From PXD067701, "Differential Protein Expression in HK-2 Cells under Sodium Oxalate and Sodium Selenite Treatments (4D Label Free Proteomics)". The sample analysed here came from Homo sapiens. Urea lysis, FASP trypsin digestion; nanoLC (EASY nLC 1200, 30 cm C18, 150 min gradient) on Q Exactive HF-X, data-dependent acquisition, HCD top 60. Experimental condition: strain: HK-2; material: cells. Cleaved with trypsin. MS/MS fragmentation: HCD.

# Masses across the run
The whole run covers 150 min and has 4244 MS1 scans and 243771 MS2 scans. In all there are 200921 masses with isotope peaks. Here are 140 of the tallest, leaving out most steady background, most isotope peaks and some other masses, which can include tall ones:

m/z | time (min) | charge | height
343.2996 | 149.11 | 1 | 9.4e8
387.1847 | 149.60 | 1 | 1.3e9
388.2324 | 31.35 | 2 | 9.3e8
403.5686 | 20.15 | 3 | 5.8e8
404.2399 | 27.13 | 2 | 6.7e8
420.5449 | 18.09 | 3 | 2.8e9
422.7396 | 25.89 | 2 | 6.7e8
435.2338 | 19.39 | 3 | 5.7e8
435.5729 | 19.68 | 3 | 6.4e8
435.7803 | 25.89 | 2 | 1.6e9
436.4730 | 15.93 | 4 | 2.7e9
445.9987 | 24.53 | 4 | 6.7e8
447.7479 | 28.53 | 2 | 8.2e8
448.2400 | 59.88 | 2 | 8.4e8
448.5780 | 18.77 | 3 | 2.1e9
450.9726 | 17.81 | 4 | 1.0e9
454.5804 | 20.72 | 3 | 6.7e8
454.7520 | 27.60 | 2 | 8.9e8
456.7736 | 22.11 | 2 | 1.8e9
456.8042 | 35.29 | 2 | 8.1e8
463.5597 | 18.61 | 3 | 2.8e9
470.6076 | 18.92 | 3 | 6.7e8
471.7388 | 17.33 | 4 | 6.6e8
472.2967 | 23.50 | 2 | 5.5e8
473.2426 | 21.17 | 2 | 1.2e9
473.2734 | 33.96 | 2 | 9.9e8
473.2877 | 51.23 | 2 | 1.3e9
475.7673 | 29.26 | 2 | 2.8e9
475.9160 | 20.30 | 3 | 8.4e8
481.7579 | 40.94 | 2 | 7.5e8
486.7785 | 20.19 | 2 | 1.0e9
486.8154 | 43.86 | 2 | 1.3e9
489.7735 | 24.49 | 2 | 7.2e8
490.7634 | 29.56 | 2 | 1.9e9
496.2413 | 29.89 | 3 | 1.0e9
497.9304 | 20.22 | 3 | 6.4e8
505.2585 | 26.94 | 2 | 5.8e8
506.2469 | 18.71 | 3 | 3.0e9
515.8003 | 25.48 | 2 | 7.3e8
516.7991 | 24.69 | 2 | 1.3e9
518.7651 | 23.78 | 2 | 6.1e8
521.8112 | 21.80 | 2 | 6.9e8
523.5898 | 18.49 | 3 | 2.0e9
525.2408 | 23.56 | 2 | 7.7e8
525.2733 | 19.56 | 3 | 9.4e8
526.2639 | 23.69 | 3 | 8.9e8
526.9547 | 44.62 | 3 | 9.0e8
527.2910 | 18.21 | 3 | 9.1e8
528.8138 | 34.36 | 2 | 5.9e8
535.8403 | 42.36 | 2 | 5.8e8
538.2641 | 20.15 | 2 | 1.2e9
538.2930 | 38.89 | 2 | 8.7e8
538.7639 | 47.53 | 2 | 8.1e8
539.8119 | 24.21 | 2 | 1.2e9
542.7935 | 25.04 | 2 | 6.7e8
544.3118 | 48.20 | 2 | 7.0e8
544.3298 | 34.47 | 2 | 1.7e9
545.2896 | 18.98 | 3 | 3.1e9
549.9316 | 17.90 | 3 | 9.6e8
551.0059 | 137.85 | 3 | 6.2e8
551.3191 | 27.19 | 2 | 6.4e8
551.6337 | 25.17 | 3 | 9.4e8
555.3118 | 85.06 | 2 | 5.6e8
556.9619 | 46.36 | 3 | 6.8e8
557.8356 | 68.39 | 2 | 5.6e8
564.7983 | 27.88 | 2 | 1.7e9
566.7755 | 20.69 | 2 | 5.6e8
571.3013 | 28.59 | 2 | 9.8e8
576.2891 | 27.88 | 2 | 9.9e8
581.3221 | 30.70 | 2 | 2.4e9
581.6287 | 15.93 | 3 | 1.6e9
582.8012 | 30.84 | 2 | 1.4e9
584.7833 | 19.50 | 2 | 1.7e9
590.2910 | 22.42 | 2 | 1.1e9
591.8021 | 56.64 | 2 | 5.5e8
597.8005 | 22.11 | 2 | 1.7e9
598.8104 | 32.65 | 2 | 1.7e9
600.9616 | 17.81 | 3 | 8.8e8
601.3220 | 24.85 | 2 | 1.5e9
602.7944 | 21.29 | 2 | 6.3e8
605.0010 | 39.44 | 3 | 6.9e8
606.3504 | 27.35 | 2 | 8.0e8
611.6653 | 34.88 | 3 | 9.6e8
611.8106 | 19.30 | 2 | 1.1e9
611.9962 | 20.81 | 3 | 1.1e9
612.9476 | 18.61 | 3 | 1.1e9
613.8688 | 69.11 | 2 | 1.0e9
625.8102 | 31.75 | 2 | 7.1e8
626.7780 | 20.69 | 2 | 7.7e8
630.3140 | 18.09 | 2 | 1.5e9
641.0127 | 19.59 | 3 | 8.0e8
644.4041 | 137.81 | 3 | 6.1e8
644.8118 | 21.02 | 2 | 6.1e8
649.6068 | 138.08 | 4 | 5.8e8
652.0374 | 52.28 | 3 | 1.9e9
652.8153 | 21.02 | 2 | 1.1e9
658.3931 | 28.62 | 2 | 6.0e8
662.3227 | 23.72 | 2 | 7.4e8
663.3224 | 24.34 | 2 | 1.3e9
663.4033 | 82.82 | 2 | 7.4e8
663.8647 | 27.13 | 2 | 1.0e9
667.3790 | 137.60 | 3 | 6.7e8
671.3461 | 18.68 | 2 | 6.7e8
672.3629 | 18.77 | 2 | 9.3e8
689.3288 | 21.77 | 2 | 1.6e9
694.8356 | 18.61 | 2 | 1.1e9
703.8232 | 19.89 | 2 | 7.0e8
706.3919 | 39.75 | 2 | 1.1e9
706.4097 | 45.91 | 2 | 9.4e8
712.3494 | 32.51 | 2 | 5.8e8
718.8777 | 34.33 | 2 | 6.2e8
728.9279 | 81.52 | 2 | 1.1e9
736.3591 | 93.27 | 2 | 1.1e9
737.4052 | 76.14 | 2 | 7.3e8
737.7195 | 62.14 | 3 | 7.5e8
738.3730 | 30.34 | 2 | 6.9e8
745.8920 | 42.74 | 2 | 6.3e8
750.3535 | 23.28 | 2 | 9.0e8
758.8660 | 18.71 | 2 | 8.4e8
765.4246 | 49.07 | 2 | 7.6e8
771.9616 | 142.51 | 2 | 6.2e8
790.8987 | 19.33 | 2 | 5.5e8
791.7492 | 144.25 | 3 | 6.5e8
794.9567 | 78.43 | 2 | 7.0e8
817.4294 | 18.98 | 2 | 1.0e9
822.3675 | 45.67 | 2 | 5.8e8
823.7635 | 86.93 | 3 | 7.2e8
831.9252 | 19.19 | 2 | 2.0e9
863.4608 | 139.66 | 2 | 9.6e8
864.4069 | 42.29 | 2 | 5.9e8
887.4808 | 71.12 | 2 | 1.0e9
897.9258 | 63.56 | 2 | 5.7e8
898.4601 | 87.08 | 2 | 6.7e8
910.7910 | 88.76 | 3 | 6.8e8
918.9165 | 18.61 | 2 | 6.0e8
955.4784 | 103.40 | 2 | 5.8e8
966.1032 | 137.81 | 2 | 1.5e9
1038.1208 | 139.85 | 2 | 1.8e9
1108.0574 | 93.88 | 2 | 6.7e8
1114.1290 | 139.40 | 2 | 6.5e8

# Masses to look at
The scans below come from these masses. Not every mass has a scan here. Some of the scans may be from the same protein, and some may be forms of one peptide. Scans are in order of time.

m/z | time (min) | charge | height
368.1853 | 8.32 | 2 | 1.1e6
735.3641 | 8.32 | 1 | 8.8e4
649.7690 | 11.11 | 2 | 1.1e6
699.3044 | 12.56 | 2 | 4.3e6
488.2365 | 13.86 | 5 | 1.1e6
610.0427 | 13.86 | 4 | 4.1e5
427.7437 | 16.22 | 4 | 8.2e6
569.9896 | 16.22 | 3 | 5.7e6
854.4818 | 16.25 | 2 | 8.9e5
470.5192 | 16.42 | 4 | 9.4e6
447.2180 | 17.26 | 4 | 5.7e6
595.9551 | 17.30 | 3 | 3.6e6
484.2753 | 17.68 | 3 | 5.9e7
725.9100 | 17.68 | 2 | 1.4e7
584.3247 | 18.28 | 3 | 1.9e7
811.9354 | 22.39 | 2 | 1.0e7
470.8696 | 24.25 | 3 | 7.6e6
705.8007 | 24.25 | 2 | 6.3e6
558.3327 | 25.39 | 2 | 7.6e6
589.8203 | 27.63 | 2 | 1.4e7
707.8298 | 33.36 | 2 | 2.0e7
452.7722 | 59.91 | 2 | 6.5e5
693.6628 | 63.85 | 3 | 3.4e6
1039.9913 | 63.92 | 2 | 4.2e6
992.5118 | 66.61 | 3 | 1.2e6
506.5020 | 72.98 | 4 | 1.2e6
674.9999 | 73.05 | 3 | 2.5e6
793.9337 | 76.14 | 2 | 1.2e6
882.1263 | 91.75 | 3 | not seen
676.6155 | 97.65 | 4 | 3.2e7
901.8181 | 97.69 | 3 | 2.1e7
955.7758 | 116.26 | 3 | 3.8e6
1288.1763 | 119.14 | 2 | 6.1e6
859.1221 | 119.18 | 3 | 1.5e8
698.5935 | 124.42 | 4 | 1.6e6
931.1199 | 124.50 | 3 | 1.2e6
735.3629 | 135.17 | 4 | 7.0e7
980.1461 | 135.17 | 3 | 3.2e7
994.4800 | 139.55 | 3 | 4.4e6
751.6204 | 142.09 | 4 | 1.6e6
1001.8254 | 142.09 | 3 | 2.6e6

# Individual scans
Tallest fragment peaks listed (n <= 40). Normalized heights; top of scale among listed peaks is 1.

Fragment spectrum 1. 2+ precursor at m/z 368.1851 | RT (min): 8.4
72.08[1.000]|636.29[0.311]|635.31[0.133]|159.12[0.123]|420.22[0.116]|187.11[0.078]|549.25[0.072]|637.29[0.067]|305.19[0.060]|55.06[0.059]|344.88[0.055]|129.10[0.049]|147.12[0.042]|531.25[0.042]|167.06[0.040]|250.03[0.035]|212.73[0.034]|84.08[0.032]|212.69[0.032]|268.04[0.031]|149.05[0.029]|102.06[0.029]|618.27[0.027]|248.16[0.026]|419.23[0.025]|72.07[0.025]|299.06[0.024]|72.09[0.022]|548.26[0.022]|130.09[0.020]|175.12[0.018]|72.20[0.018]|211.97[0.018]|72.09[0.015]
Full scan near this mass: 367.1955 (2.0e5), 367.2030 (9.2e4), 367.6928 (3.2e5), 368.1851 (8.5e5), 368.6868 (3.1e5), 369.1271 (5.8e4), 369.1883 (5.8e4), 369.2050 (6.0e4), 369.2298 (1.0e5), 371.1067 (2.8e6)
Annotation:
* 147.12 = y1
* 248.16 = y2
* 305.19 = y3
* 420.22 = y4
* 549.25 = y5
* 636.29 = y6
* 187.11 = b2
* 129.10 = y1-H2O
* 130.09 = y1-NH3
* 531.25 = y5-H2O
* 159.12 = a2
* 72.08 = imm(V)
* 84.08 = imm(K-NH3)
* 102.06 = imm(E)
Interpretation: VSEDGTK
Match probability: 0.99
Runners-up: n/a
Source protein: Glia-derived nexin (SERPINE2, P07093)

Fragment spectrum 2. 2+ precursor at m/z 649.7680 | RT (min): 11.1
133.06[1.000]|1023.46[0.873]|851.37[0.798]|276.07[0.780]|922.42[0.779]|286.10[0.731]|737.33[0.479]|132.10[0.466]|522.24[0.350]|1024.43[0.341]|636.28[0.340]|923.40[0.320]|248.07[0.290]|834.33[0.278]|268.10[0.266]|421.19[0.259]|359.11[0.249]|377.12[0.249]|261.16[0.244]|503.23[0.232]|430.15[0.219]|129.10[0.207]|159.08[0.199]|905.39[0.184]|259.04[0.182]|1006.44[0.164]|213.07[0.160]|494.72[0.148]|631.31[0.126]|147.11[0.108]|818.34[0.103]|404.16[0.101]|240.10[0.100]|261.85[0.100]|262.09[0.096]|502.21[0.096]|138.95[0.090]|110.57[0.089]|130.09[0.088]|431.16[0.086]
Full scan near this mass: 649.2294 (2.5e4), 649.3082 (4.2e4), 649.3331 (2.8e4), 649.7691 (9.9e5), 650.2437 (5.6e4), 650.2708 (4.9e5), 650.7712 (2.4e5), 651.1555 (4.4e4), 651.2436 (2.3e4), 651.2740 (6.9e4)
Annotation:
* 147.11 = y1
* 261.16 = y2
* 421.19 = y3
* 522.24 = y4
* 636.28 = y5
* 737.33 = y6
* 851.37 = y7
* 922.42 = y8
* 1023.46 = y9
* 276.07 = b2
* 377.12 = b3
* 129.10 = y1-H2O
* 130.09 = y1-NH3
* 404.16 = y3-NH3
* 834.33 = y7-NH3
* 905.39 = y8-NH3
* 1006.44 = y9-NH3
* 503.23 = y9-H2O(2+)
* 359.11 = b3-H2O
* 430.15 = b4-H2O
* 248.07 = a2
* 262.09 = internal C[Carbamidomethyl]T
Interpretation: DC[Carbamidomethyl]TANTNTC[Carbamidomethyl]NK
Match probability: 0.99
Runners-up: n/a
Source protein: Protein disulfide-isomerase A3 (PDIA3, P30101)

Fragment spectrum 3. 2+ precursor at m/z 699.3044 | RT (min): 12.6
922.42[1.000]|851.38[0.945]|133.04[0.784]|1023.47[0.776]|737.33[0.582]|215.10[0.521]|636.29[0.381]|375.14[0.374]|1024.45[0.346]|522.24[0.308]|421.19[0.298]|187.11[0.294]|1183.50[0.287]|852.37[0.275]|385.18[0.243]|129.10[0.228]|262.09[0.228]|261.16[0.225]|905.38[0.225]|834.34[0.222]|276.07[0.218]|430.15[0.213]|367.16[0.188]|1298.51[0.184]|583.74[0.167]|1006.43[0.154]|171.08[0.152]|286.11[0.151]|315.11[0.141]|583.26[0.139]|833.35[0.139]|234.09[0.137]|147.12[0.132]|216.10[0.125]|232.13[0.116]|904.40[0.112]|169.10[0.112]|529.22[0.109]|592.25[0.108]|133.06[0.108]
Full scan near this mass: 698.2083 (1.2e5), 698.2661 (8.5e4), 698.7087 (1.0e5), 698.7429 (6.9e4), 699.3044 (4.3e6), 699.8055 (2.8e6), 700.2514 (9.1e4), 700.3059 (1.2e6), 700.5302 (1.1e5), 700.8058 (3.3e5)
Compared with scan 2, the neutral mass is about 99.07 Da heavier. Recurring here: that scan's y2, y3, y4, y5, y6, y7, y8 and y9. Shifted by that mass: scan 2's b2 to 375.14 (b3 here).
Annotation:
* 147.12 = y1
* 261.16 = y2
* 421.19 = y3
* 522.24 = y4
* 636.29 = y5
* 737.33 = y6
* 851.38 = y7
* 922.42 = y8
* 1023.47 = y9
* 1183.50 = y10
* 592.25 = y10(2+)
* 1298.51 = y11
* 215.10 = b2
* 375.14 = b3
* 129.10 = y1-H2O
* 833.35 = y7-H2O
* 834.34 = y7-NH3
* 904.40 = y8-H2O
* 905.38 = y8-NH3
* 1006.43 = y9-NH3
* 583.26 = y10-H2O(2+)
* 583.74 = y10-NH3(2+)
* 529.22 = b5-H2O
* 187.11 = a2
* 216.10 = internal NT
* 234.09 = internal C[Carbamidomethyl]T-CO
* 262.09 = internal C[Carbamidomethyl]T
* 276.07 = internal DC[Carbamidomethyl]
* 133.04 = imm(C(cam))
Interpretation: VDC[Carbamidomethyl]TANTNTC[Carbamidomethyl]NK
Match probability: 0.99
Runners-up: n/a
Source protein: Protein disulfide-isomerase A3 (PDIA3, P30101)

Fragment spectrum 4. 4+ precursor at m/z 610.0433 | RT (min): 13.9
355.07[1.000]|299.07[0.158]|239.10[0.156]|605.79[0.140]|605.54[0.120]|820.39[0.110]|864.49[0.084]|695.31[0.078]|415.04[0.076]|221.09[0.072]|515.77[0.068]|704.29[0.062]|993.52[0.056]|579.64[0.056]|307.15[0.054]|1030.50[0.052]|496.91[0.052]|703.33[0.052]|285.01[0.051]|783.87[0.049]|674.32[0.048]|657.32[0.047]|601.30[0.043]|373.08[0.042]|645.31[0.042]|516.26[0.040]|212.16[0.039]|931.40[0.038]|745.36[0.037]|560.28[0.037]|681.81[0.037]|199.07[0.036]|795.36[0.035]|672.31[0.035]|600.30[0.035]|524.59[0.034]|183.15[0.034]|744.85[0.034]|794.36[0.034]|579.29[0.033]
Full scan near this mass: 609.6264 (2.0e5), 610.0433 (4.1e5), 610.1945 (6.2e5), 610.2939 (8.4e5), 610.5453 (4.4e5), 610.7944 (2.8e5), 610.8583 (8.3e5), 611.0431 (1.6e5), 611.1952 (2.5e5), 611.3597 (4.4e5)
Annotation:
* 307.15 = y2
* 600.30 = y5
* 657.32 = y6
* 820.39 = y7
* 1030.50 = y9
* 515.77 = y9(2+)
* 744.85 = y13(2+)
* 496.91 = y13(3+)
* 674.32 = y17(3+)
* 703.33 = y18(3+)
* 199.07 = b2-H2O
* 931.40 = b8-H2O
* 695.31 = b12-H2O(2+)
* 605.54 = precursor-H2O(4+)
* 605.79 = precursor-NH3(4+)
Interpretation: ESLSHEEHPHSHPLYGHGVC[Carbamidomethyl]K
Match probability: 0.90
Runners-up: n/a
Source protein: Forkhead box protein P1 (FOXP1, Q9H334)

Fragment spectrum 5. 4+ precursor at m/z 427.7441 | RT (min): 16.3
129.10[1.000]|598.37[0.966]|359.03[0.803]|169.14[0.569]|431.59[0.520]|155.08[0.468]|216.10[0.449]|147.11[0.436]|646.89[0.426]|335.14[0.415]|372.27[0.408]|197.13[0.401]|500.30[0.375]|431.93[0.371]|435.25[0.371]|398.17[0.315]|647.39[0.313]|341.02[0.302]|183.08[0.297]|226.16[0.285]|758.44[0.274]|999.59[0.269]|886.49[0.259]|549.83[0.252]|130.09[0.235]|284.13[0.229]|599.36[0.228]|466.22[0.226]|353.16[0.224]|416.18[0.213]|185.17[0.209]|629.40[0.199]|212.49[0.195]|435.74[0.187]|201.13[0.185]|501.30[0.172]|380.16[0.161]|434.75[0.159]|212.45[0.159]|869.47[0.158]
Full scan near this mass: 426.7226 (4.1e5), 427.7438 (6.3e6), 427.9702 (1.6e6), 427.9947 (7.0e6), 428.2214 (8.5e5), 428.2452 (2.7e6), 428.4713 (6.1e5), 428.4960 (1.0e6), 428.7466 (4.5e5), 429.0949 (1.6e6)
Annotation:
* 147.11 = y1
* 372.27 = y3
* 629.40 = y5
* 758.44 = y6
* 886.49 = y7
* 999.59 = y8
* 500.30 = y8(2+)
* 549.83 = y9(2+)
* 598.37 = y10(2+)
* 646.89 = y11(2+)
* 431.59 = y11(3+)
* 416.18 = b4
* 129.10 = y1-H2O
* 130.09 = y1-NH3
* 869.47 = y7-NH3
* 434.75 = y7-H2O(2+)
* 183.08 = b2-H2O
* 284.13 = b3-H2O
* 398.17 = b4-H2O
* 169.14 = internal PV-CO
* 197.13 = internal PV
* 216.10 = internal TN
* 226.16 = internal KP
Interpretation: EATNPPVIQEEKPKK
Match probability: 0.99
Runners-up: n/a
Source protein: Protein disulfide-isomerase A3 (PDIA3, P30101)

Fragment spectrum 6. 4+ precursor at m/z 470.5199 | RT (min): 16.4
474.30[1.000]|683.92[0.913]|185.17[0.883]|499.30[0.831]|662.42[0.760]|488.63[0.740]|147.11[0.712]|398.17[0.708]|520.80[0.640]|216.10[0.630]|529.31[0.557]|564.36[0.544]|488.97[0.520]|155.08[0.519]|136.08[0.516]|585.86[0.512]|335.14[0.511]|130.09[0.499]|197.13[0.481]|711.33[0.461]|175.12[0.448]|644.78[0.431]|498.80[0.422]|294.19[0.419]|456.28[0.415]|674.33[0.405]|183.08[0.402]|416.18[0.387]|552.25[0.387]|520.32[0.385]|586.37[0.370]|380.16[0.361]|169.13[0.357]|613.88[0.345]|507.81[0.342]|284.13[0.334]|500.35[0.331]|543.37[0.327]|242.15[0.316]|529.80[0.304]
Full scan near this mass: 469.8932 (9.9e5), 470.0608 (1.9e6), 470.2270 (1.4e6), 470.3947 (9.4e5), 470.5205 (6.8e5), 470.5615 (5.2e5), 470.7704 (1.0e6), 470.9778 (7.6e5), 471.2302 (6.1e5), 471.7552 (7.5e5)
Annotation:
* 147.11 = y1
* 543.37 = y4
* 529.31 = y8(2+)
* 585.86 = y9(2+)
* 683.92 = y11(2+)
* 456.28 = y11(3+)
* 488.63 = y12(3+)
* 416.18 = b4
* 130.09 = y1-NH3
* 183.08 = b2-H2O
* 284.13 = b3-H2O
* 398.17 = b4-H2O
Interpretation: EATNPPVIQEEKPK[Carbamyl]KK
Match probability: 0.20
Runners-up: EATNPPVIQEEKPKK[Carbamyl]K (prob. 0.15)
Positional isomers that this scan does not fully resolve.
Source protein: Protein disulfide-isomerase A3 (PDIA3, P30101), if the peptide is right

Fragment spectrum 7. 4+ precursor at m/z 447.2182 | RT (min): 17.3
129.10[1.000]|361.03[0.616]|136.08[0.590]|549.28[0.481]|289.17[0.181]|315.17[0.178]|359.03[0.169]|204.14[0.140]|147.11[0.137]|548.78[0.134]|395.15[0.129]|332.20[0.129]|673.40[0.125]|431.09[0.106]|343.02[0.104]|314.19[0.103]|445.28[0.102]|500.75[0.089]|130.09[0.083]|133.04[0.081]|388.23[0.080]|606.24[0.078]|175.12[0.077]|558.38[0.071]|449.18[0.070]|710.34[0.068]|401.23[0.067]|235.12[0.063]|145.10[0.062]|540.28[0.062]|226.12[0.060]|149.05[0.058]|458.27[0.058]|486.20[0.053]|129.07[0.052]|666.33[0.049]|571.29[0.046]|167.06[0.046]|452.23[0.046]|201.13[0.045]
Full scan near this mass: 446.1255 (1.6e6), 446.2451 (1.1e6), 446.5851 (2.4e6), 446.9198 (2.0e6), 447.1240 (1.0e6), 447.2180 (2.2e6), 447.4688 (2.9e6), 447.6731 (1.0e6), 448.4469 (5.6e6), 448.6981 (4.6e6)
Annotation:
* 147.11 = y1
* 204.14 = y2
* 332.20 = y3
* 445.28 = y4
* 673.40 = y6
* 458.27 = y8(2+)
* 395.15 = b3
* 129.10 = y1-H2O
* 130.09 = y1-NH3
* 314.19 = y3-H2O
* 315.17 = y3-NH3
* 606.24 = b10-NH3(2+)
* 133.04 = a1
Interpretation: C[Carbamidomethyl]PHMTEDNKDLIQGK
Match probability: 0.99
Runners-up: n/a
Source protein: Protein disulfide-isomerase A3 (PDIA3, P30101)

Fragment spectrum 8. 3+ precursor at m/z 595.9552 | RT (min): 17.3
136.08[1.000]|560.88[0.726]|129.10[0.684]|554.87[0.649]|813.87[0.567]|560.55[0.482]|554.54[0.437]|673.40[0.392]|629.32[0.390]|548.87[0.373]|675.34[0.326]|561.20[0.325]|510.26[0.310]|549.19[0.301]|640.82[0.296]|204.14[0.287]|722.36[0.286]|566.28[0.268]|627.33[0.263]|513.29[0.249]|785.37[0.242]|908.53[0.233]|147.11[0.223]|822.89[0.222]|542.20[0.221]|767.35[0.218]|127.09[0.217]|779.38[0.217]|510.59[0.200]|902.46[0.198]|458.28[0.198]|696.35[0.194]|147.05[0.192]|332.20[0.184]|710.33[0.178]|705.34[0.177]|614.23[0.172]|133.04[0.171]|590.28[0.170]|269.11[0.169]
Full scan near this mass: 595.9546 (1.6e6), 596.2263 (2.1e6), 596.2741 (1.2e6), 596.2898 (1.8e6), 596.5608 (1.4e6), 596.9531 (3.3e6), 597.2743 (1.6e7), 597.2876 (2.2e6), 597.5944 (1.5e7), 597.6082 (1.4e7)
The same neutral mass as scan 7, at another charge and at about the same time. Shared peaks include that scan's y1, y2, y3, y6 and y8(2+).
Annotation:
* 147.11 = y1
* 204.14 = y2
* 332.20 = y3
* 673.40 = y6
* 458.28 = y8(2+)
* 510.26 = y13(3+)
* 129.10 = y1-H2O
* 133.04 = a1
* 590.28 = precursor-NH3(3+)
Interpretation: C[Carbamidomethyl]PHMTEDNKDLIQGK
Match probability: 0.90
Runners-up: n/a
Source protein: Protein disulfide-isomerase A3 (PDIA3, P30101)

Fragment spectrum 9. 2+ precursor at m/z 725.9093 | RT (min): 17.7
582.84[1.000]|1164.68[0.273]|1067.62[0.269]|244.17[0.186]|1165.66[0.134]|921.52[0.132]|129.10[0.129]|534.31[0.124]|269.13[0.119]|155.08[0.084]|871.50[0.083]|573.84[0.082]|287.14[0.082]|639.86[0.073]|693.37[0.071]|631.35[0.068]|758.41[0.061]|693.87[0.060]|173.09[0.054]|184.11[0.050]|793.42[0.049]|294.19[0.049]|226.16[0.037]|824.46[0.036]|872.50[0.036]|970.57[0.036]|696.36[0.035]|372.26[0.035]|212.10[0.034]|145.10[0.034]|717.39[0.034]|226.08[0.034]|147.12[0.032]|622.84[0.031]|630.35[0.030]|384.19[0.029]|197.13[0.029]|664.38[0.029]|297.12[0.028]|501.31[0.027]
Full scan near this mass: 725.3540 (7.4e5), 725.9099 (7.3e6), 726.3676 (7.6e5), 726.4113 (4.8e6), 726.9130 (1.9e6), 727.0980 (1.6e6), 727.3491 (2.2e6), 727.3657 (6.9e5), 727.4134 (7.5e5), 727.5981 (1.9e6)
Against scan 5, the neutral mass is about 257.14 Da lighter. Recurring here: scan 5's y1. Moved by the same mass: scan 5's y5 to 372.26 (y3 here), y6 to 501.31 (y4 here).
Annotation:
* 147.12 = y1
* 244.17 = y2
* 372.26 = y3
* 501.31 = y4
* 630.35 = y5
* 758.41 = y6
* 871.50 = y7
* 970.57 = y8
* 1067.62 = y9
* 534.31 = y9(2+)
* 1164.68 = y10
* 582.84 = y10(2+)
* 639.86 = y11(2+)
* 173.09 = b2
* 287.14 = b3
* 384.19 = b4
* 129.10 = y1-H2O
* 226.16 = y2-H2O
* 573.84 = y10-H2O(2+)
* 631.35 = y11-NH3(2+)
* 155.08 = b2-H2O
* 269.13 = b3-H2O
* 145.10 = a2
* 717.39 = precursor-NH3(2+)
* 184.11 = internal NP-CO
* 197.13 = internal PV
* 212.10 = internal NP
* 294.19 = internal PPV
* 664.38 = internal PPVIQE
* 696.36 = internal PVIQEE
Interpretation: ATNPPVIQEEKPK
Match probability: 0.99
Runners-up: n/a
Source protein: Protein disulfide-isomerase A3 (PDIA3, P30101)

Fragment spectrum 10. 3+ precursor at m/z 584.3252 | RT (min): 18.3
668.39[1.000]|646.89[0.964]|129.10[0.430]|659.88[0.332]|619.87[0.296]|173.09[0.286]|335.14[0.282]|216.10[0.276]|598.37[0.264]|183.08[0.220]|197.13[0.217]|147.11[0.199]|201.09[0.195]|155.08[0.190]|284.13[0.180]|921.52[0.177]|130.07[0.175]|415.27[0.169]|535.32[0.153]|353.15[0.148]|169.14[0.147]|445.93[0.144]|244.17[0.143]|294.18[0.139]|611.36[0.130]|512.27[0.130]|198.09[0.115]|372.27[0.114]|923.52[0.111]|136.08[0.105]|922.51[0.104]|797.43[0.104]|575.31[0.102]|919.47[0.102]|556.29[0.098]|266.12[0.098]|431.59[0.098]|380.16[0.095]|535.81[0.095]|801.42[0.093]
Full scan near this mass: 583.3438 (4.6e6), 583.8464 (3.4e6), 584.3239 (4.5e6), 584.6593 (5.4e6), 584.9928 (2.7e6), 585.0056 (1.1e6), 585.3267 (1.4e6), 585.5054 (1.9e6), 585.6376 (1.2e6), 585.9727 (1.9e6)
Annotation:
* 147.11 = y1
* 415.27 = y3
* 619.87 = y10(2+)
* 668.39 = y11(2+)
* 201.09 = b2
* 129.10 = y1-H2O
* 611.36 = y10-NH3(2+)
* 659.88 = y11-NH3(2+)
* 183.08 = b2-H2O
* 284.13 = b3-H2O
* 173.09 = a2
* 294.18 = internal PPV
Interpretation: EATNPPVIQEEKPK[Carbamyl]K
Match probability: 0.20
Runners-up: EATNPPVIQEEK[Carbamyl]PKK (prob. 0.15)
Positional isomers that this scan does not fully resolve.
Source protein: Protein disulfide-isomerase A3 (PDIA3, P30101), if the peptide is right

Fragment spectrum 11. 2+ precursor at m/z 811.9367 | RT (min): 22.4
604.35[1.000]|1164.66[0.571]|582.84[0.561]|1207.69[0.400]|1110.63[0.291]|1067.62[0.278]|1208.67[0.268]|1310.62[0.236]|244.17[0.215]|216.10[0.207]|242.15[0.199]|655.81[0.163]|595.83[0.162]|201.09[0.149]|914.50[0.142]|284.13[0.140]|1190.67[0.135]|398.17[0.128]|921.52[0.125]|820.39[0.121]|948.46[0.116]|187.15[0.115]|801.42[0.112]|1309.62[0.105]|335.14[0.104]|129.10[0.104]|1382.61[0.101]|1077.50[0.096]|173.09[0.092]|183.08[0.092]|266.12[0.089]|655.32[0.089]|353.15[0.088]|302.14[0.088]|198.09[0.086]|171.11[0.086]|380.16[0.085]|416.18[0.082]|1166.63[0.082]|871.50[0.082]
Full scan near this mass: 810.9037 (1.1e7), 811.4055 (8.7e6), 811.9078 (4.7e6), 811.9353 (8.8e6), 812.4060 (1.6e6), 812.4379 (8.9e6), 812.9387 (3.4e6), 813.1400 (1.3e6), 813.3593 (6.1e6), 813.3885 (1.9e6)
Against scan 5, the neutral mass is about 85.09 Da lighter. Shared peaks include that scan's b4. Moved by the same mass, divided by the ion's charge: that scan's y7 to 801.42 (y6 here), y8 to 914.50 (y7 here), y11(2+) to 604.35 (y10(2+) here).
Annotation:
* 244.17 = y2
* 801.42 = y6
* 914.50 = y7
* 1110.63 = y9
* 1207.69 = y10
* 604.35 = y10(2+)
* 201.09 = b2
* 302.14 = b3
* 416.18 = b4
* 129.10 = y1-H2O
* 1190.67 = y10-NH3
* 595.83 = y10-NH3(2+)
* 183.08 = b2-H2O
* 284.13 = b3-H2O
* 398.17 = b4-H2O
* 173.09 = a2
* 198.09 = internal TN-H2O
* 216.10 = internal TN
* 242.15 = internal IQ
Interpretation: EATNPPVIQEEK[Carbamyl]PK
Match probability: 0.85
Runners-up: n/a
Source protein: Protein disulfide-isomerase A3 (PDIA3, P30101)

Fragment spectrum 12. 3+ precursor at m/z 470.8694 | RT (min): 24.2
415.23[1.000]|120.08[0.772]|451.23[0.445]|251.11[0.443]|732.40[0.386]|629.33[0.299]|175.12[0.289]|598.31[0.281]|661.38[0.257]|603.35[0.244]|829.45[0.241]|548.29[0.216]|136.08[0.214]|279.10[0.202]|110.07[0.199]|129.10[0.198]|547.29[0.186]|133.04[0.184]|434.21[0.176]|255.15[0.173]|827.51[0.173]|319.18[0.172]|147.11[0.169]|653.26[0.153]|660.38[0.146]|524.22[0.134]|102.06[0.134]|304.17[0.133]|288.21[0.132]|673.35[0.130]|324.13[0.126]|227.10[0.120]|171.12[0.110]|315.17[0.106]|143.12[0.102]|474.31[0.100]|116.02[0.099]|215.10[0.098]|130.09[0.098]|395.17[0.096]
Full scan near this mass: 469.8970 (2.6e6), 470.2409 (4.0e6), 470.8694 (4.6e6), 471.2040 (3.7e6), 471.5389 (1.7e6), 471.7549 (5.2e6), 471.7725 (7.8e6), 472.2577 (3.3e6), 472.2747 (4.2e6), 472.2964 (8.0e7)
Annotation:
* 175.12 = y1
* 304.17 = y2
* 451.23 = y3
* 598.31 = y4
* 324.13 = b3
* 395.17 = b4
* 524.22 = b5
* 653.26 = b6
* 434.21 = y3-NH3
* 102.06 = imm(E)
* 110.07 = imm(H)
* 120.08 = imm(F)
* 133.04 = imm(C(cam))
Interpretation: DAHAEEC[Carbamidomethyl]FFER
Match probability: 0.99
Runners-up: n/a
Source protein: Transmembrane emp24 domain-containing protein 2 (TMED2, Q15363)

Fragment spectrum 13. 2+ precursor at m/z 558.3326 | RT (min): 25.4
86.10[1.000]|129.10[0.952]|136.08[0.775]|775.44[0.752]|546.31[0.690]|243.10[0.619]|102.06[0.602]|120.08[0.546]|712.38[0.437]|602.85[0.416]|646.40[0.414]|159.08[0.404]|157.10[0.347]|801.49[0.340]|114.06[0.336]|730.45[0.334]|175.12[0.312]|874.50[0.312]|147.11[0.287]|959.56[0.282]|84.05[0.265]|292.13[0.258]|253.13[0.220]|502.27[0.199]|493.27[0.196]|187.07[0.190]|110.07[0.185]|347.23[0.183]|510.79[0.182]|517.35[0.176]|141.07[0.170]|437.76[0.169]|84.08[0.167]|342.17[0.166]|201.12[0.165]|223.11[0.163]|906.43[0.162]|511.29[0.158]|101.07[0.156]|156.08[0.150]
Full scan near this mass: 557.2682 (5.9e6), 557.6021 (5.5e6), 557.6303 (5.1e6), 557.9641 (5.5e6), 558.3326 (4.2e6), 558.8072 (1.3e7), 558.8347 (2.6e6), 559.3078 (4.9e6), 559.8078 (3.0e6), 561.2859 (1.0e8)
Annotation:
* 147.11 = y1
* 347.23 = y3
* 730.45 = y7
* 801.49 = y8
* 959.56 = y10
* 157.10 = b2
* 129.10 = a2
* 84.05 = imm(Q-NH3)
* 84.08 = imm(K-NH3)
* 86.10 = imm(L/I)
* 101.07 = imm(Q)
Interpretation: GVSAAGQVVSLK
Match probability: 0.90
Runners-up: n/a
Source protein: Pseudouridylate synthase 1 homolog (PUS1, Q9Y606)

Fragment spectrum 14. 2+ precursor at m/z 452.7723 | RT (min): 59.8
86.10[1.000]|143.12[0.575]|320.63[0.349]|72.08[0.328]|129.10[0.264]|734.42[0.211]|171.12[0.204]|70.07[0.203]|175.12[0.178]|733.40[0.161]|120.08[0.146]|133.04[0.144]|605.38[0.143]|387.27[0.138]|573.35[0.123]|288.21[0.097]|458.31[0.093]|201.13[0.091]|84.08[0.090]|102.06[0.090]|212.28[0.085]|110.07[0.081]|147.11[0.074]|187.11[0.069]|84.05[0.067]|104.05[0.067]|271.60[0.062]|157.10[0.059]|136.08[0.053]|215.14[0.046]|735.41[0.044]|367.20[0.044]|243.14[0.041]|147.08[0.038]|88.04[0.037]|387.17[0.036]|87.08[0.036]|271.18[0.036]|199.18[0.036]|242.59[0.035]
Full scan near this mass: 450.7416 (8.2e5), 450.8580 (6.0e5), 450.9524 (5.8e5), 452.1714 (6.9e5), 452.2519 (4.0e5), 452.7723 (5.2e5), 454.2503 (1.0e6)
Annotation:
* 175.12 = y1
* 288.21 = y2
* 387.27 = y3
* 458.31 = y4
* 605.38 = y5
* 734.42 = y6
* 171.12 = b2
* 271.18 = y2-NH3
* 143.12 = a2
* 72.08 = imm(V)
* 84.05 = imm(E-H2O)
* 86.10 = imm(L/I)
* 102.06 = imm(E)
* 120.08 = imm(F)
Interpretation: GLEFAVIR
Match probability: 0.99
Runners-up: n/a
Source protein: Pseudouridylate synthase 1 homolog (PUS1, Q9Y606)

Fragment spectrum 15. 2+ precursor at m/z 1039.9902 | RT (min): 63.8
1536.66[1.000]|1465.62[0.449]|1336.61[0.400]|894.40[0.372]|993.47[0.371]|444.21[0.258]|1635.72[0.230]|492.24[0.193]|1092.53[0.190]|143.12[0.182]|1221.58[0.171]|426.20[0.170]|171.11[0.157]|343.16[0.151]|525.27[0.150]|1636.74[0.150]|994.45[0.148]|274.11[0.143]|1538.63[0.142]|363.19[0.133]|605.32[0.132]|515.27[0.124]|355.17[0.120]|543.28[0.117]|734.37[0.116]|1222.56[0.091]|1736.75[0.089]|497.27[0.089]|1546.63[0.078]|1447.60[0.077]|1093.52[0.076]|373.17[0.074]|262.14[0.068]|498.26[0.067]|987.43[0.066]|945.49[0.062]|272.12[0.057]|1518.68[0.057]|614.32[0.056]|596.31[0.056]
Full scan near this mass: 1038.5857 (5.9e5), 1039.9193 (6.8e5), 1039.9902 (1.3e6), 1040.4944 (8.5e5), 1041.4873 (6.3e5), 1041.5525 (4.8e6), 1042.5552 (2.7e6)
Annotation:
* 262.14 = y2
* 363.19 = y3
* 492.24 = y4
* 605.32 = y5
* 734.37 = y6
* 894.40 = y7
* 993.47 = y8
* 1092.53 = y9
* 1221.58 = y10
* 1336.61 = y11
* 171.11 = b2
* 343.16 = b4
* 444.21 = b5
* 543.28 = b6
* 614.32 = b7
* 987.43 = b10
* 1518.68 = y13-H2O
* 426.20 = b5-H2O
* 525.27 = b6-H2O
* 596.31 = b7-H2O
* 143.12 = a2
* 274.11 = internal GDT
* 373.17 = internal VGDT
Interpretation: AVGDTVAEDEVVC[Carbamidomethyl]EIETDK
Match probability: 0.99
Runners-up: n/a
Source protein: Dihydrolipoyllysine-residue succinyltransferase component of 2-oxoglutarate dehydrogenase complex, mitochondrial (DLST, P36957)

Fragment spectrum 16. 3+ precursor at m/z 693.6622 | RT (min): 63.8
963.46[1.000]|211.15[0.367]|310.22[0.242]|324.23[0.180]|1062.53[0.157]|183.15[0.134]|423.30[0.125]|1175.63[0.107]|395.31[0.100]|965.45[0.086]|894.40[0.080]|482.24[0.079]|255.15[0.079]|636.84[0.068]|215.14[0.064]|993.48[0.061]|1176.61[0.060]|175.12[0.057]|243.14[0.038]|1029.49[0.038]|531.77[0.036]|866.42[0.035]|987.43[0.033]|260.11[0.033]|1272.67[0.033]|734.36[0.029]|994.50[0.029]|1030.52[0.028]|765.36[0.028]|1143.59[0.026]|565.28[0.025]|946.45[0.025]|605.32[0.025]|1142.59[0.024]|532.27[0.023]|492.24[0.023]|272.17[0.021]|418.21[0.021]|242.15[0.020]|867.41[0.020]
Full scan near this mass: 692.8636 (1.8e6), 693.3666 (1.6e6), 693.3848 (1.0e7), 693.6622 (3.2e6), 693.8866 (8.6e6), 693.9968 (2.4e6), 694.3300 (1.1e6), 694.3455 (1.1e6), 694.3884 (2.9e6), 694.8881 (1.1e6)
The same neutral mass as scan 15, in a different charge state and at about the same time. The peaks in common include scan 15's b10, y4, y5, y6, y7 and y8.
Annotation:
* 492.24 = y4
* 605.32 = y5
* 734.36 = y6
* 894.40 = y7
* 993.48 = y8
* 987.43 = b10
Interpretation: AVGDTVAEDEVVC[Carbamidomethyl]EIETDK
Match probability: 0.90
Runners-up: n/a
Source protein: Dihydrolipoyllysine-residue succinyltransferase component of 2-oxoglutarate dehydrogenase complex, mitochondrial (DLST, P36957)

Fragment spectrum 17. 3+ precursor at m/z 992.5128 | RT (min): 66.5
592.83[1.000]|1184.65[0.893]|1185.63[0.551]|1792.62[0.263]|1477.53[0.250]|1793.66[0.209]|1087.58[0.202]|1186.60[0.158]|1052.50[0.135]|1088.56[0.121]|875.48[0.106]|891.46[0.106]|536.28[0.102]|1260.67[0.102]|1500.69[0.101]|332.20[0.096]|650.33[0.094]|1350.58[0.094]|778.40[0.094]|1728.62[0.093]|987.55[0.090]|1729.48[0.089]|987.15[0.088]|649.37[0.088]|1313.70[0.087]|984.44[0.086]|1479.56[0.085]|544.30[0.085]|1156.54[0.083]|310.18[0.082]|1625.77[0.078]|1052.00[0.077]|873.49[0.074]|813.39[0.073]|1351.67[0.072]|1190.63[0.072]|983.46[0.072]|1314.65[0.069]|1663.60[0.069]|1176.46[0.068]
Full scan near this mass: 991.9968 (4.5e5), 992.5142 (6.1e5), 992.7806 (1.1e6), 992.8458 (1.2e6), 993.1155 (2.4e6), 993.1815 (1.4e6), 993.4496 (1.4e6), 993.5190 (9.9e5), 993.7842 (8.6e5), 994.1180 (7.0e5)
Annotation:
* 332.20 = y3
* 1625.77 = y14
* 813.39 = y14(2+)
* 1052.00 = y18(2+)
* 873.49 = b7
* 1190.63 = b10
* 1156.54 = y20-H2O(2+)
* 1052.50 = y18(2+) M+1
Interpretation: KFIQENIFGIC[Carbamidomethyl]PHMTEDNKDLIQGK
Match probability: 0.60
Runners-up: n/a
Source protein: Protein disulfide-isomerase A3 (PDIA3, P30101), if the peptide is right

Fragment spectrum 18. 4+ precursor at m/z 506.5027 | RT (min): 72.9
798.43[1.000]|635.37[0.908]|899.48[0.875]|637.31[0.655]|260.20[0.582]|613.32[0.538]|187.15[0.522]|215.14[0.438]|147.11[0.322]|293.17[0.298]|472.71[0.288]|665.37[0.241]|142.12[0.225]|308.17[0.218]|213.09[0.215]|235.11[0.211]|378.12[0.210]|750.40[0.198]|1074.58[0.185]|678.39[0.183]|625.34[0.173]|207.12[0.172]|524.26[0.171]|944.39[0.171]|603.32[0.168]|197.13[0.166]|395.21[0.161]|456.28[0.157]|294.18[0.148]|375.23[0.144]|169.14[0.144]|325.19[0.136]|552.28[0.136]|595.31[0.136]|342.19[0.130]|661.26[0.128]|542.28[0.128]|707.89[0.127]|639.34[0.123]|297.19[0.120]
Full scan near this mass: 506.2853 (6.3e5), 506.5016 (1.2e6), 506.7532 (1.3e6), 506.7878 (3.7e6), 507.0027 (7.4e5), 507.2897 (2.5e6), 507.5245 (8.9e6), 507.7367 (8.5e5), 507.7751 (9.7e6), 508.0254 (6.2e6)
Annotation:
* 147.11 = y1
* 661.26 = y5
* 944.39 = y7
* 472.71 = y7(2+)
* 456.28 = b4
* 325.19 = b3-H2O
Interpretation: KDVLIEFYAPWC[Carbamidomethyl]GHC[Carbamidomethyl]K
Match probability: 0.90
Runners-up: n/a
Source protein: Protein disulfide-isomerase A3 (PDIA3, P30101) (or a close relative)

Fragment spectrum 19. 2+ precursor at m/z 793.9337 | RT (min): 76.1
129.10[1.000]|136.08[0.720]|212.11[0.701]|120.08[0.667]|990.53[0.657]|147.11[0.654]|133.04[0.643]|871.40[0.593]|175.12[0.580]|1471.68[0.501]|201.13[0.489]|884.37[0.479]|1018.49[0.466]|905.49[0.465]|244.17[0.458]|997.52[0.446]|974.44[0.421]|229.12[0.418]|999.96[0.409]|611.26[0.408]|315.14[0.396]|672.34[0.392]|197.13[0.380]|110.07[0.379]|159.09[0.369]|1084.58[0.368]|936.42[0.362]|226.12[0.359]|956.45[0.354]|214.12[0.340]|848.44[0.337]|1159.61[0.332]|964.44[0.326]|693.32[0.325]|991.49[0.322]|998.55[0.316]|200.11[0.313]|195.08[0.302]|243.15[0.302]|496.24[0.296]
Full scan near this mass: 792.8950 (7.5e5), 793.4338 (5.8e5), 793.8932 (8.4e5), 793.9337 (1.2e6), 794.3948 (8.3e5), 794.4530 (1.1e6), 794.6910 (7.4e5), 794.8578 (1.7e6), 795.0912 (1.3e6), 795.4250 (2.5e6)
Annotation:
* 244.17 = y2
* 212.11 = b2
* 195.08 = b2-NH3
* 120.08 = imm(F)
Interpretation: NPTGAVLFMGQINKP
Match probability: 0.30
Runners-up: n/a
Source protein: Glia-derived nexin (SERPINE2, P07093), if the peptide is right

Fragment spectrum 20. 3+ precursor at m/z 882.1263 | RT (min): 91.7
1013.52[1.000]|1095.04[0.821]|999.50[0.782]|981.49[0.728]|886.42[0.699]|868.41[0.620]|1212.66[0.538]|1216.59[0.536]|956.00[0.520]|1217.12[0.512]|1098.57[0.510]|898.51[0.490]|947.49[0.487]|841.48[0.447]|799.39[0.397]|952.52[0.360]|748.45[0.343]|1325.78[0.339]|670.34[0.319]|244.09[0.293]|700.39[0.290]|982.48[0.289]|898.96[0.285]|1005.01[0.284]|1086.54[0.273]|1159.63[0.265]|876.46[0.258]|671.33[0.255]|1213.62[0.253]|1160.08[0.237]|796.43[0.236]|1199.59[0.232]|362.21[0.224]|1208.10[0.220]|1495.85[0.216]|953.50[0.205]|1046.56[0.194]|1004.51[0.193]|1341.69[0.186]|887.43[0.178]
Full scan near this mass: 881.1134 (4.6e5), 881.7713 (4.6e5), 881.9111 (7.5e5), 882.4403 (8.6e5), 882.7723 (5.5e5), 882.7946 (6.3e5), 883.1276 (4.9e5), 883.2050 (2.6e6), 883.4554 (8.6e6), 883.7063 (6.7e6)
Annotation:
* 796.43 = y7
* 952.52 = y8
* 1325.78 = y11
* 1495.85 = y13
* 748.45 = y13(2+)
* 841.48 = y15(2+)
* 898.51 = y16(2+)
* 956.00 = y17(2+)
* 1013.52 = y18(2+)
* 1095.04 = y19(2+)
* 1216.59 = y21(2+)
* 947.49 = y17-NH3(2+)
* 1004.51 = y18-H2O(2+)
* 1005.01 = y18-NH3(2+)
* 1086.54 = y19-NH3(2+)
* 1208.10 = y21-NH3(2+)
* 876.46 = precursor-NH3(3+)
* 244.09 = internal NE
Interpretation: LVNEYDDNGEGIILFRPSHLTNK
Match probability: 0.90
Runners-up: n/a
Source protein: Protein disulfide-isomerase A3 (PDIA3, P30101)

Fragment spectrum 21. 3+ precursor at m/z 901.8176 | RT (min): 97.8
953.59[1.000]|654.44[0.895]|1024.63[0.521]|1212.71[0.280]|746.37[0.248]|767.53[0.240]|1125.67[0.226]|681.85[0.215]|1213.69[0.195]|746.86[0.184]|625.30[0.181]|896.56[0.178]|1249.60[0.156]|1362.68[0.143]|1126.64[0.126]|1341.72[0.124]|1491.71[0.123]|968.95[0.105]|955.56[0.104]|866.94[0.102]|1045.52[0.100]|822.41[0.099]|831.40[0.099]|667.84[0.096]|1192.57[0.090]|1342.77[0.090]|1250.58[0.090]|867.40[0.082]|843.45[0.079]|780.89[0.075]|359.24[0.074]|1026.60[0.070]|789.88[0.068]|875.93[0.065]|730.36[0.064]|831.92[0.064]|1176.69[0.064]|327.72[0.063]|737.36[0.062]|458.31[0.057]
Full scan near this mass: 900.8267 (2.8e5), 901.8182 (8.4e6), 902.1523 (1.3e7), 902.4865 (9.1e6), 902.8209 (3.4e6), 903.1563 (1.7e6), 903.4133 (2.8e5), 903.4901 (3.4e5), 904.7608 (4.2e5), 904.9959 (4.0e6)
Annotation:
* 359.24 = y3
* 458.31 = y4
* 654.44 = y6
* 327.72 = y6(2+)
* 767.53 = y7
* 896.56 = y8
* 953.59 = y9
* 1024.63 = y10
* 1125.67 = y11
* 1212.71 = y12
* 730.36 = b6
* 843.45 = b7
* 1045.52 = b9
* 1192.57 = b10
* 1249.60 = b11
* 625.30 = b11(2+)
* 1362.68 = b12
* 681.85 = b12(2+)
* 1491.71 = b13
* 746.37 = b13(2+)
* 789.88 = b14(2+)
* 875.93 = b16(2+)
* 968.95 = b18(2+)
* 737.36 = b13-H2O(2+)
* 780.89 = b14-H2O(2+)
* 831.40 = b15-H2O(2+)
* 866.94 = b16-H2O(2+)
* 867.40 = b16-NH3(2+)
Interpretation: KTFSHELSDFGLESTAGEIPVVAIR
Match probability: 0.99
Runners-up: n/a
Source protein: Protein disulfide-isomerase A3 (PDIA3, P30101)

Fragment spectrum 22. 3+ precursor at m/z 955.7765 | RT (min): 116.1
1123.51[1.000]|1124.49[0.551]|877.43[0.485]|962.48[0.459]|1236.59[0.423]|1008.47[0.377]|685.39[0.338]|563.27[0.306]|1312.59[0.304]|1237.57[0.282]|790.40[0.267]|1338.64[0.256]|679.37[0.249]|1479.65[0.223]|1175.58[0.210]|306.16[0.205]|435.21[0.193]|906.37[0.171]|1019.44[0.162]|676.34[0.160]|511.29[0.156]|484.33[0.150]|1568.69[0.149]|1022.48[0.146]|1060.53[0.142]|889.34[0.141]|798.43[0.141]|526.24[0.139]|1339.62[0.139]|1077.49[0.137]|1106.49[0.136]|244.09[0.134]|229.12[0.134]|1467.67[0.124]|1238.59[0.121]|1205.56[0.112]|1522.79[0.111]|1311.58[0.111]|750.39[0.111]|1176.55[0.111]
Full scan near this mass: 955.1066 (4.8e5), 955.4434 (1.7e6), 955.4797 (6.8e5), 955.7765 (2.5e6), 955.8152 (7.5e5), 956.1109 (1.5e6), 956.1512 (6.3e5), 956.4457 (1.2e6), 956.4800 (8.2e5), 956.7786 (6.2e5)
Annotation:
* 306.16 = y2
* 435.21 = y3
* 563.27 = y4
* 676.34 = y5
* 790.40 = y6
* 877.43 = y7
* 1008.47 = y8
* 1123.51 = y9
* 1236.59 = y10
* 1479.65 = y12
* 1106.49 = y9-NH3
* 526.24 = b5-H2O
* 229.12 = internal ID
* 244.09 = internal NE
Interpretation: EAQNTC[Carbamidomethyl]AM[Oxidation]LTTFNEIDMSNIQEMR selected as M+2
Match probability: 0.90
Runners-up: n/a
Source protein: Dihydrolipoyllysine-residue succinyltransferase component of 2-oxoglutarate dehydrogenase complex, mitochondrial (DLST, P36957)

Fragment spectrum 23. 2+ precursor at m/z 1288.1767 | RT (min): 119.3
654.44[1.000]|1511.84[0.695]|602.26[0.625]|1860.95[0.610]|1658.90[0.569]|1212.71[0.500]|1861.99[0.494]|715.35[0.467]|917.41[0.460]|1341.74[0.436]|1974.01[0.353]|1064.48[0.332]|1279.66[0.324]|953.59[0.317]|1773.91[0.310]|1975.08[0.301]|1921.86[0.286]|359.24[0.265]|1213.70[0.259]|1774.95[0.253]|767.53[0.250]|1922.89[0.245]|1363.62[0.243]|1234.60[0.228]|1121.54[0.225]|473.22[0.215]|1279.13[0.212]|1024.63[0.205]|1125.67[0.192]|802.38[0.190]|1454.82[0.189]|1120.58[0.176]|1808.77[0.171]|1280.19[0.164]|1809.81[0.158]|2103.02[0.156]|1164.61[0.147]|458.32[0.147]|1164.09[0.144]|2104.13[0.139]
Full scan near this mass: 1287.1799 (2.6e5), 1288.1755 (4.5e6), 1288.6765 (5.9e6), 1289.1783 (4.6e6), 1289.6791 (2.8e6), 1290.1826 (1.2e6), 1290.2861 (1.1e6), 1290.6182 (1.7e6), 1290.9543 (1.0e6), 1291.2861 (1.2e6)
Relative to scan 21, this peptide measures about 128.09 Da lighter. Shared peaks include scan 21's y3, y4, y6, y7, y9, y10, y11 and y12. Shifted by that mass: scan 21's b6 to 602.26 (b5 here), b7 to 715.35 (b6 here), b9 to 917.41 (b8 here), b10 to 1064.48 (b9 here), b12 to 1234.60 (b11 here).
Annotation:
* 359.24 = y3
* 458.32 = y4
* 654.44 = y6
* 767.53 = y7
* 953.59 = y9
* 1024.63 = y10
* 1125.67 = y11
* 1212.71 = y12
* 1341.74 = y13
* 1454.82 = y14
* 1511.84 = y15
* 1658.90 = y16
* 1773.91 = y17
* 1860.95 = y18
* 1120.58 = y21(2+)
* 1164.09 = y22(2+)
* 473.22 = b4
* 602.26 = b5
* 715.35 = b6
* 802.38 = b7
* 917.41 = b8
* 1064.48 = b9
* 1234.60 = b11
* 1363.62 = b12
* 1808.77 = b17
* 1921.86 = b18
* 1279.13 = precursor-H2O(2+)
* 1279.66 = precursor-NH3(2+)
Interpretation: TFSHELSDFGLESTAGEIPVVAIR
Match probability: 0.99
Runners-up: n/a
Source protein: Protein disulfide-isomerase A3 (PDIA3, P30101)

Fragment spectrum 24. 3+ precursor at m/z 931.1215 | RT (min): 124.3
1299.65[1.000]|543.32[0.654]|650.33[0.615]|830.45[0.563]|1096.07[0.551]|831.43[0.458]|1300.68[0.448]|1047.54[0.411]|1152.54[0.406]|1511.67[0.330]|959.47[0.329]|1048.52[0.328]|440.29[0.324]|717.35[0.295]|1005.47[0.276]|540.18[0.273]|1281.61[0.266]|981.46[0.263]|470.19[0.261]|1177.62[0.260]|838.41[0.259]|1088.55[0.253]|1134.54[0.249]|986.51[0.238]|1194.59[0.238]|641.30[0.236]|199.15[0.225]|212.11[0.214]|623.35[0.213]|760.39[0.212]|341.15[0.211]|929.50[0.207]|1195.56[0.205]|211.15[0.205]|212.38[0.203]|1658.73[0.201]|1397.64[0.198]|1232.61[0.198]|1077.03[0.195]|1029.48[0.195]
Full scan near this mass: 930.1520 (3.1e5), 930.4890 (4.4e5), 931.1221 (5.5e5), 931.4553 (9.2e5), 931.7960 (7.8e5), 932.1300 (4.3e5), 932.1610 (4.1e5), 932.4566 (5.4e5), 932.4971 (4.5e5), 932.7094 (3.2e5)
Annotation:
* 623.35 = y5
* 760.39 = y6
* 831.43 = y7
* 1194.59 = y10
* 1281.61 = y11
* 641.30 = y11(2+)
* 1511.67 = y13
* 1658.73 = y14
* 981.46 = y17(2+)
* 717.35 = b7
* 929.50 = b9
* 986.51 = b10
* 1029.48 = y18-NH3(2+)
Interpretation: ISDKDASIVGFFDDSFSEAHSEFLK
Match probability: 0.90
Runners-up: n/a
Source protein: Protein disulfide-isomerase A3 (PDIA3, P30101)

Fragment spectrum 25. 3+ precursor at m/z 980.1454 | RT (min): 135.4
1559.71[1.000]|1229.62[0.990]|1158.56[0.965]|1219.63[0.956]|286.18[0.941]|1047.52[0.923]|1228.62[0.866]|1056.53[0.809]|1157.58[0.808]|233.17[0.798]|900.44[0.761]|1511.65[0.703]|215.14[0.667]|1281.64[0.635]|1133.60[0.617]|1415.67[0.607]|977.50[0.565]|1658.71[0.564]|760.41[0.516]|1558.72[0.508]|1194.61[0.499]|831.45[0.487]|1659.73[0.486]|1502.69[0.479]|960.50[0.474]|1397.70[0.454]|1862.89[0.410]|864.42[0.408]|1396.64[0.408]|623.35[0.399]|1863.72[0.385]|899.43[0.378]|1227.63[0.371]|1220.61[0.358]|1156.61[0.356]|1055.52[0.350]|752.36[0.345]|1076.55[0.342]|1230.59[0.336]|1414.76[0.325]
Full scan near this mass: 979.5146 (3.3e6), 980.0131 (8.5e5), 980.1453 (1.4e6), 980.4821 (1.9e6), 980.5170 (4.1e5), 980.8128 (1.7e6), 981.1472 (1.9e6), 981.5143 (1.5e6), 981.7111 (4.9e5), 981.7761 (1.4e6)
Compared with scan 24, this peptide measures about 147.07 Da heavier. The peaks in common include that scan's y5, y6, y7, y10, y11, y13 and y14. Moved by the same mass: scan 24's b7 to 864.42 (b8 here), b9 to 1076.55 (b10 here), b10 to 1133.60 (b11 here).
Annotation:
* 623.35 = y5
* 760.41 = y6
* 831.45 = y7
* 960.50 = y8
* 1047.52 = y9
* 1194.61 = y10
* 1281.64 = y11
* 1396.64 = y12
* 1511.65 = y13
* 1658.71 = y14
* 864.42 = b8
* 977.50 = b9
* 1076.55 = b10
* 1133.60 = b11
* 1158.56 = b21(2+)
* 1229.62 = y22-H2O(2+)
* 233.17 = a2
Interpretation: FISDKDASIVGFFDDSFSEAHSEFLK
Match probability: 0.99
Runners-up: n/a
Source protein: Protein disulfide-isomerase A3 (PDIA3, P30101)

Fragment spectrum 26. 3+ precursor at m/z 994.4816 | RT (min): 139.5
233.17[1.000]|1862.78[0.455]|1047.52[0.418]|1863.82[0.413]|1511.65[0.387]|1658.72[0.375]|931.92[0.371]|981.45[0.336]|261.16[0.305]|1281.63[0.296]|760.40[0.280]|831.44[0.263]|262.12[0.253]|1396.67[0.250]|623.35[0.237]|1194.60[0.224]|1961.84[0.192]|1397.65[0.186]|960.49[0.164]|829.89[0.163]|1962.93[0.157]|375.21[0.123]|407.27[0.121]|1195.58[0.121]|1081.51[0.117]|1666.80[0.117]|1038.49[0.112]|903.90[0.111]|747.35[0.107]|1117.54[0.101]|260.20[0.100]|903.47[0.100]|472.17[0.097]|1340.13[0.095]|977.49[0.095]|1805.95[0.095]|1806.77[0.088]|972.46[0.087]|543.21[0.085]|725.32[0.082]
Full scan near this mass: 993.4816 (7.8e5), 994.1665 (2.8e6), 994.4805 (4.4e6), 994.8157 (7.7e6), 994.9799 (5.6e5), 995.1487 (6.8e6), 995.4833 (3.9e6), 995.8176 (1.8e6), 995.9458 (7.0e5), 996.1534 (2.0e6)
Against scan 25, the neutral mass is about 43.01 Da heavier. The peaks in common include that scan's y7, y8, y9, y10, y11, y12, y13 and y14.
Annotation:
* 260.20 = y2
* 407.27 = y3
* 623.35 = y5
* 760.40 = y6
* 831.44 = y7
* 960.49 = y8
* 1047.52 = y9
* 1194.60 = y10
* 1281.63 = y11
* 1396.67 = y12
* 1511.65 = y13
* 1658.72 = y14
* 829.89 = y14(2+)
* 931.92 = y16(2+)
* 981.45 = y17(2+)
* 1081.51 = y19(2+)
* 261.16 = b2
* 972.46 = y17-H2O(2+)
* 233.17 = a2
Interpretation: FISDK[Carbamyl]DASIVGFFDDSFSEAHSEFLK
Match probability: 0.90
Runners-up: n/a
Source protein: Protein disulfide-isomerase A3 (PDIA3, P30101)

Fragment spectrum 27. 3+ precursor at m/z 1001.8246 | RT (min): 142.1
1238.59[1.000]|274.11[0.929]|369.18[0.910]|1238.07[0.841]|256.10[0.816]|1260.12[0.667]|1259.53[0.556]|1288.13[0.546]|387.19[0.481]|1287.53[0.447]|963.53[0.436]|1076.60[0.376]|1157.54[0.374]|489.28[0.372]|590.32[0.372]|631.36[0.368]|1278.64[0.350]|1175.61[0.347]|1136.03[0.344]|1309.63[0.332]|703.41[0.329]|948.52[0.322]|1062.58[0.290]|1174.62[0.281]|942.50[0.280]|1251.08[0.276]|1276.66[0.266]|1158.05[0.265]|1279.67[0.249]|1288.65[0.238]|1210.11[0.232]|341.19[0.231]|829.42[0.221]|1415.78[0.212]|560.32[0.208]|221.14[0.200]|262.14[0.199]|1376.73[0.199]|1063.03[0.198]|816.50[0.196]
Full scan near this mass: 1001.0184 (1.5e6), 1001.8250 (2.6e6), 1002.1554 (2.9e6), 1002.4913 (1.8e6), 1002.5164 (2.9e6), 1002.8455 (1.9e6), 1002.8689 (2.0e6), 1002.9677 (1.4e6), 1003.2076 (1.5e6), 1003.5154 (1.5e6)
Annotation: none
Interpretation: unknown

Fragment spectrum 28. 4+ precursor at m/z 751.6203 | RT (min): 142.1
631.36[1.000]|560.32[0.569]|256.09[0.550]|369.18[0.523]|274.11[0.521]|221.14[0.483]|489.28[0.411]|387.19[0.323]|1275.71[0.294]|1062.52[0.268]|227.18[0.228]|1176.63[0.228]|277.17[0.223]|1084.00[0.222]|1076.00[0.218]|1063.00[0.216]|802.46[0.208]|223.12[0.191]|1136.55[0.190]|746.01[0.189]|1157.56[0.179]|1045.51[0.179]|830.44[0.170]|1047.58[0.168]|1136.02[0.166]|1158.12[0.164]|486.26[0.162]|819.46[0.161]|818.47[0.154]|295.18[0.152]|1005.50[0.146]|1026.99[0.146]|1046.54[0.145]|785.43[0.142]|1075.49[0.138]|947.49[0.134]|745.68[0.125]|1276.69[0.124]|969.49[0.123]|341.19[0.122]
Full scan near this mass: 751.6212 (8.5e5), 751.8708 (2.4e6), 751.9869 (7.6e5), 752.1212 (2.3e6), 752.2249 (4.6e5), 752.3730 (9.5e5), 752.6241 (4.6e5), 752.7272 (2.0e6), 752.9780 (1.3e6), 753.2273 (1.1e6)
Annotation: none
Interpretation: none found

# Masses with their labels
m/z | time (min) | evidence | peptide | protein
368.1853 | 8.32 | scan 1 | VSEDGTK | SERPINE2
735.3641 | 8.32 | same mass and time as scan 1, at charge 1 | VSEDGTK | SERPINE2
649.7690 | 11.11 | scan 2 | DC[Carbamidomethyl]TANTNTC[Carbamidomethyl]NK | PDIA3
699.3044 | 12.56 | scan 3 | VDC[Carbamidomethyl]TANTNTC[Carbamidomethyl]NK | PDIA3
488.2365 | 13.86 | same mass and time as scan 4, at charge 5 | ESLSHEEHPHSHPLYGHGVC[Carbamidomethyl]K | FOXP1
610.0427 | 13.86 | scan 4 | ESLSHEEHPHSHPLYGHGVC[Carbamidomethyl]K | FOXP1
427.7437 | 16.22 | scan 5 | EATNPPVIQEEKPKK | PDIA3
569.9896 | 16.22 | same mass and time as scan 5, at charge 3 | EATNPPVIQEEKPKK | PDIA3
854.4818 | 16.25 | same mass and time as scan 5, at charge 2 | EATNPPVIQEEKPKK | PDIA3
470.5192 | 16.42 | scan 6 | EATNPPVIQEEKPK[Carbamyl]KK (only a guess) | PDIA3, if the peptide is right
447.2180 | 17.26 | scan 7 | C[Carbamidomethyl]PHMTEDNKDLIQGK | PDIA3
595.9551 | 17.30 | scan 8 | C[Carbamidomethyl]PHMTEDNKDLIQGK | PDIA3
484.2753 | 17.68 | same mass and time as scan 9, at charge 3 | ATNPPVIQEEKPK | PDIA3
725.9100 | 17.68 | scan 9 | ATNPPVIQEEKPK | PDIA3
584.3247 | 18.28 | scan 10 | EATNPPVIQEEKPK[Carbamyl]K (only a guess) | PDIA3, if the peptide is right
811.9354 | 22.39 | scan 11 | EATNPPVIQEEK[Carbamyl]PK | PDIA3
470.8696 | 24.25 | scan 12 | DAHAEEC[Carbamidomethyl]FFER | TMED2
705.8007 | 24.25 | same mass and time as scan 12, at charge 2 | DAHAEEC[Carbamidomethyl]FFER | TMED2
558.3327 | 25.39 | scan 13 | GVSAAGQVVSLK | PUS1
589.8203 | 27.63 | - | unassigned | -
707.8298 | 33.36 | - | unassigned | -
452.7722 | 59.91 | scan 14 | GLEFAVIR | PUS1
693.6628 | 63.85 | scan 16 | AVGDTVAEDEVVC[Carbamidomethyl]EIETDK | DLST
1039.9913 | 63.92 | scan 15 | AVGDTVAEDEVVC[Carbamidomethyl]EIETDK | DLST
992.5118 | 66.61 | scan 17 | KFIQENIFGIC[Carbamidomethyl]PHMTEDNKDLIQGK (uncertain) | PDIA3, if the peptide is right
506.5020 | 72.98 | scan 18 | KDVLIEFYAPWC[Carbamidomethyl]GHC[Carbamidomethyl]K | PDIA3 (or a close relative)
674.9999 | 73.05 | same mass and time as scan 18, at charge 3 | KDVLIEFYAPWC[Carbamidomethyl]GHC[Carbamidomethyl]K | PDIA3 (or a close relative)
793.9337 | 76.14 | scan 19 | NPTGAVLFMGQINKP (only a guess) | SERPINE2, if the peptide is right
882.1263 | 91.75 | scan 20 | LVNEYDDNGEGIILFRPSHLTNK | PDIA3
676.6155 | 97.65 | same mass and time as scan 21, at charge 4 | KTFSHELSDFGLESTAGEIPVVAIR | PDIA3
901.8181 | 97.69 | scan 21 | KTFSHELSDFGLESTAGEIPVVAIR | PDIA3
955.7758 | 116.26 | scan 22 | EAQNTC[Carbamidomethyl]AM[Oxidation]LTTFNEIDMSNIQEMR selected as M+2 | DLST
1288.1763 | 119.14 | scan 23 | TFSHELSDFGLESTAGEIPVVAIR | PDIA3
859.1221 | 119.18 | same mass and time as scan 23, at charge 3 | TFSHELSDFGLESTAGEIPVVAIR | PDIA3
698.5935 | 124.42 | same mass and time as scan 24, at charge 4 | ISDKDASIVGFFDDSFSEAHSEFLK | PDIA3
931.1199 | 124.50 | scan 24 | ISDKDASIVGFFDDSFSEAHSEFLK | PDIA3
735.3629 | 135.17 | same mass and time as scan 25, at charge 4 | FISDKDASIVGFFDDSFSEAHSEFLK | PDIA3
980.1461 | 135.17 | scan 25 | FISDKDASIVGFFDDSFSEAHSEFLK | PDIA3
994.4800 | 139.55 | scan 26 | FISDK[Carbamyl]DASIVGFFDDSFSEAHSEFLK | PDIA3
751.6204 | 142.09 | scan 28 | unassigned | -
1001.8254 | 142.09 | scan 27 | unassigned | -

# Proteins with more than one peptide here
- Scans 2, 3, 5, 7, 8, 9, 11, 18, 20, 21, 23, 24, 25 and 26: 12 peptides of Protein disulfide-isomerase A3 (PDIA3, P30101). These scans cover residues 83-94, 148-173, 192-214, 244-258, 305-329, 395-410 and 483-497 of its 505 residues. 1 of the peptides could also come from a close relative. Scans 6, 10 and 17 may belong here too.
- Scans 13 and 14: 2 peptides of Pseudouridylate synthase 1 homolog (PUS1, Q9Y606). These scans cover residues 148-159 and 276-283 of its 427 residues.
- Scans 15, 16 and 22: 2 peptides of Dihydrolipoyllysine-residue succinyltransferase component of 2-oxoglutarate dehydrogenase complex, mitochondrial (DLST, P36957). These scans cover residues 92-110 and 240-263 of its 453 residues.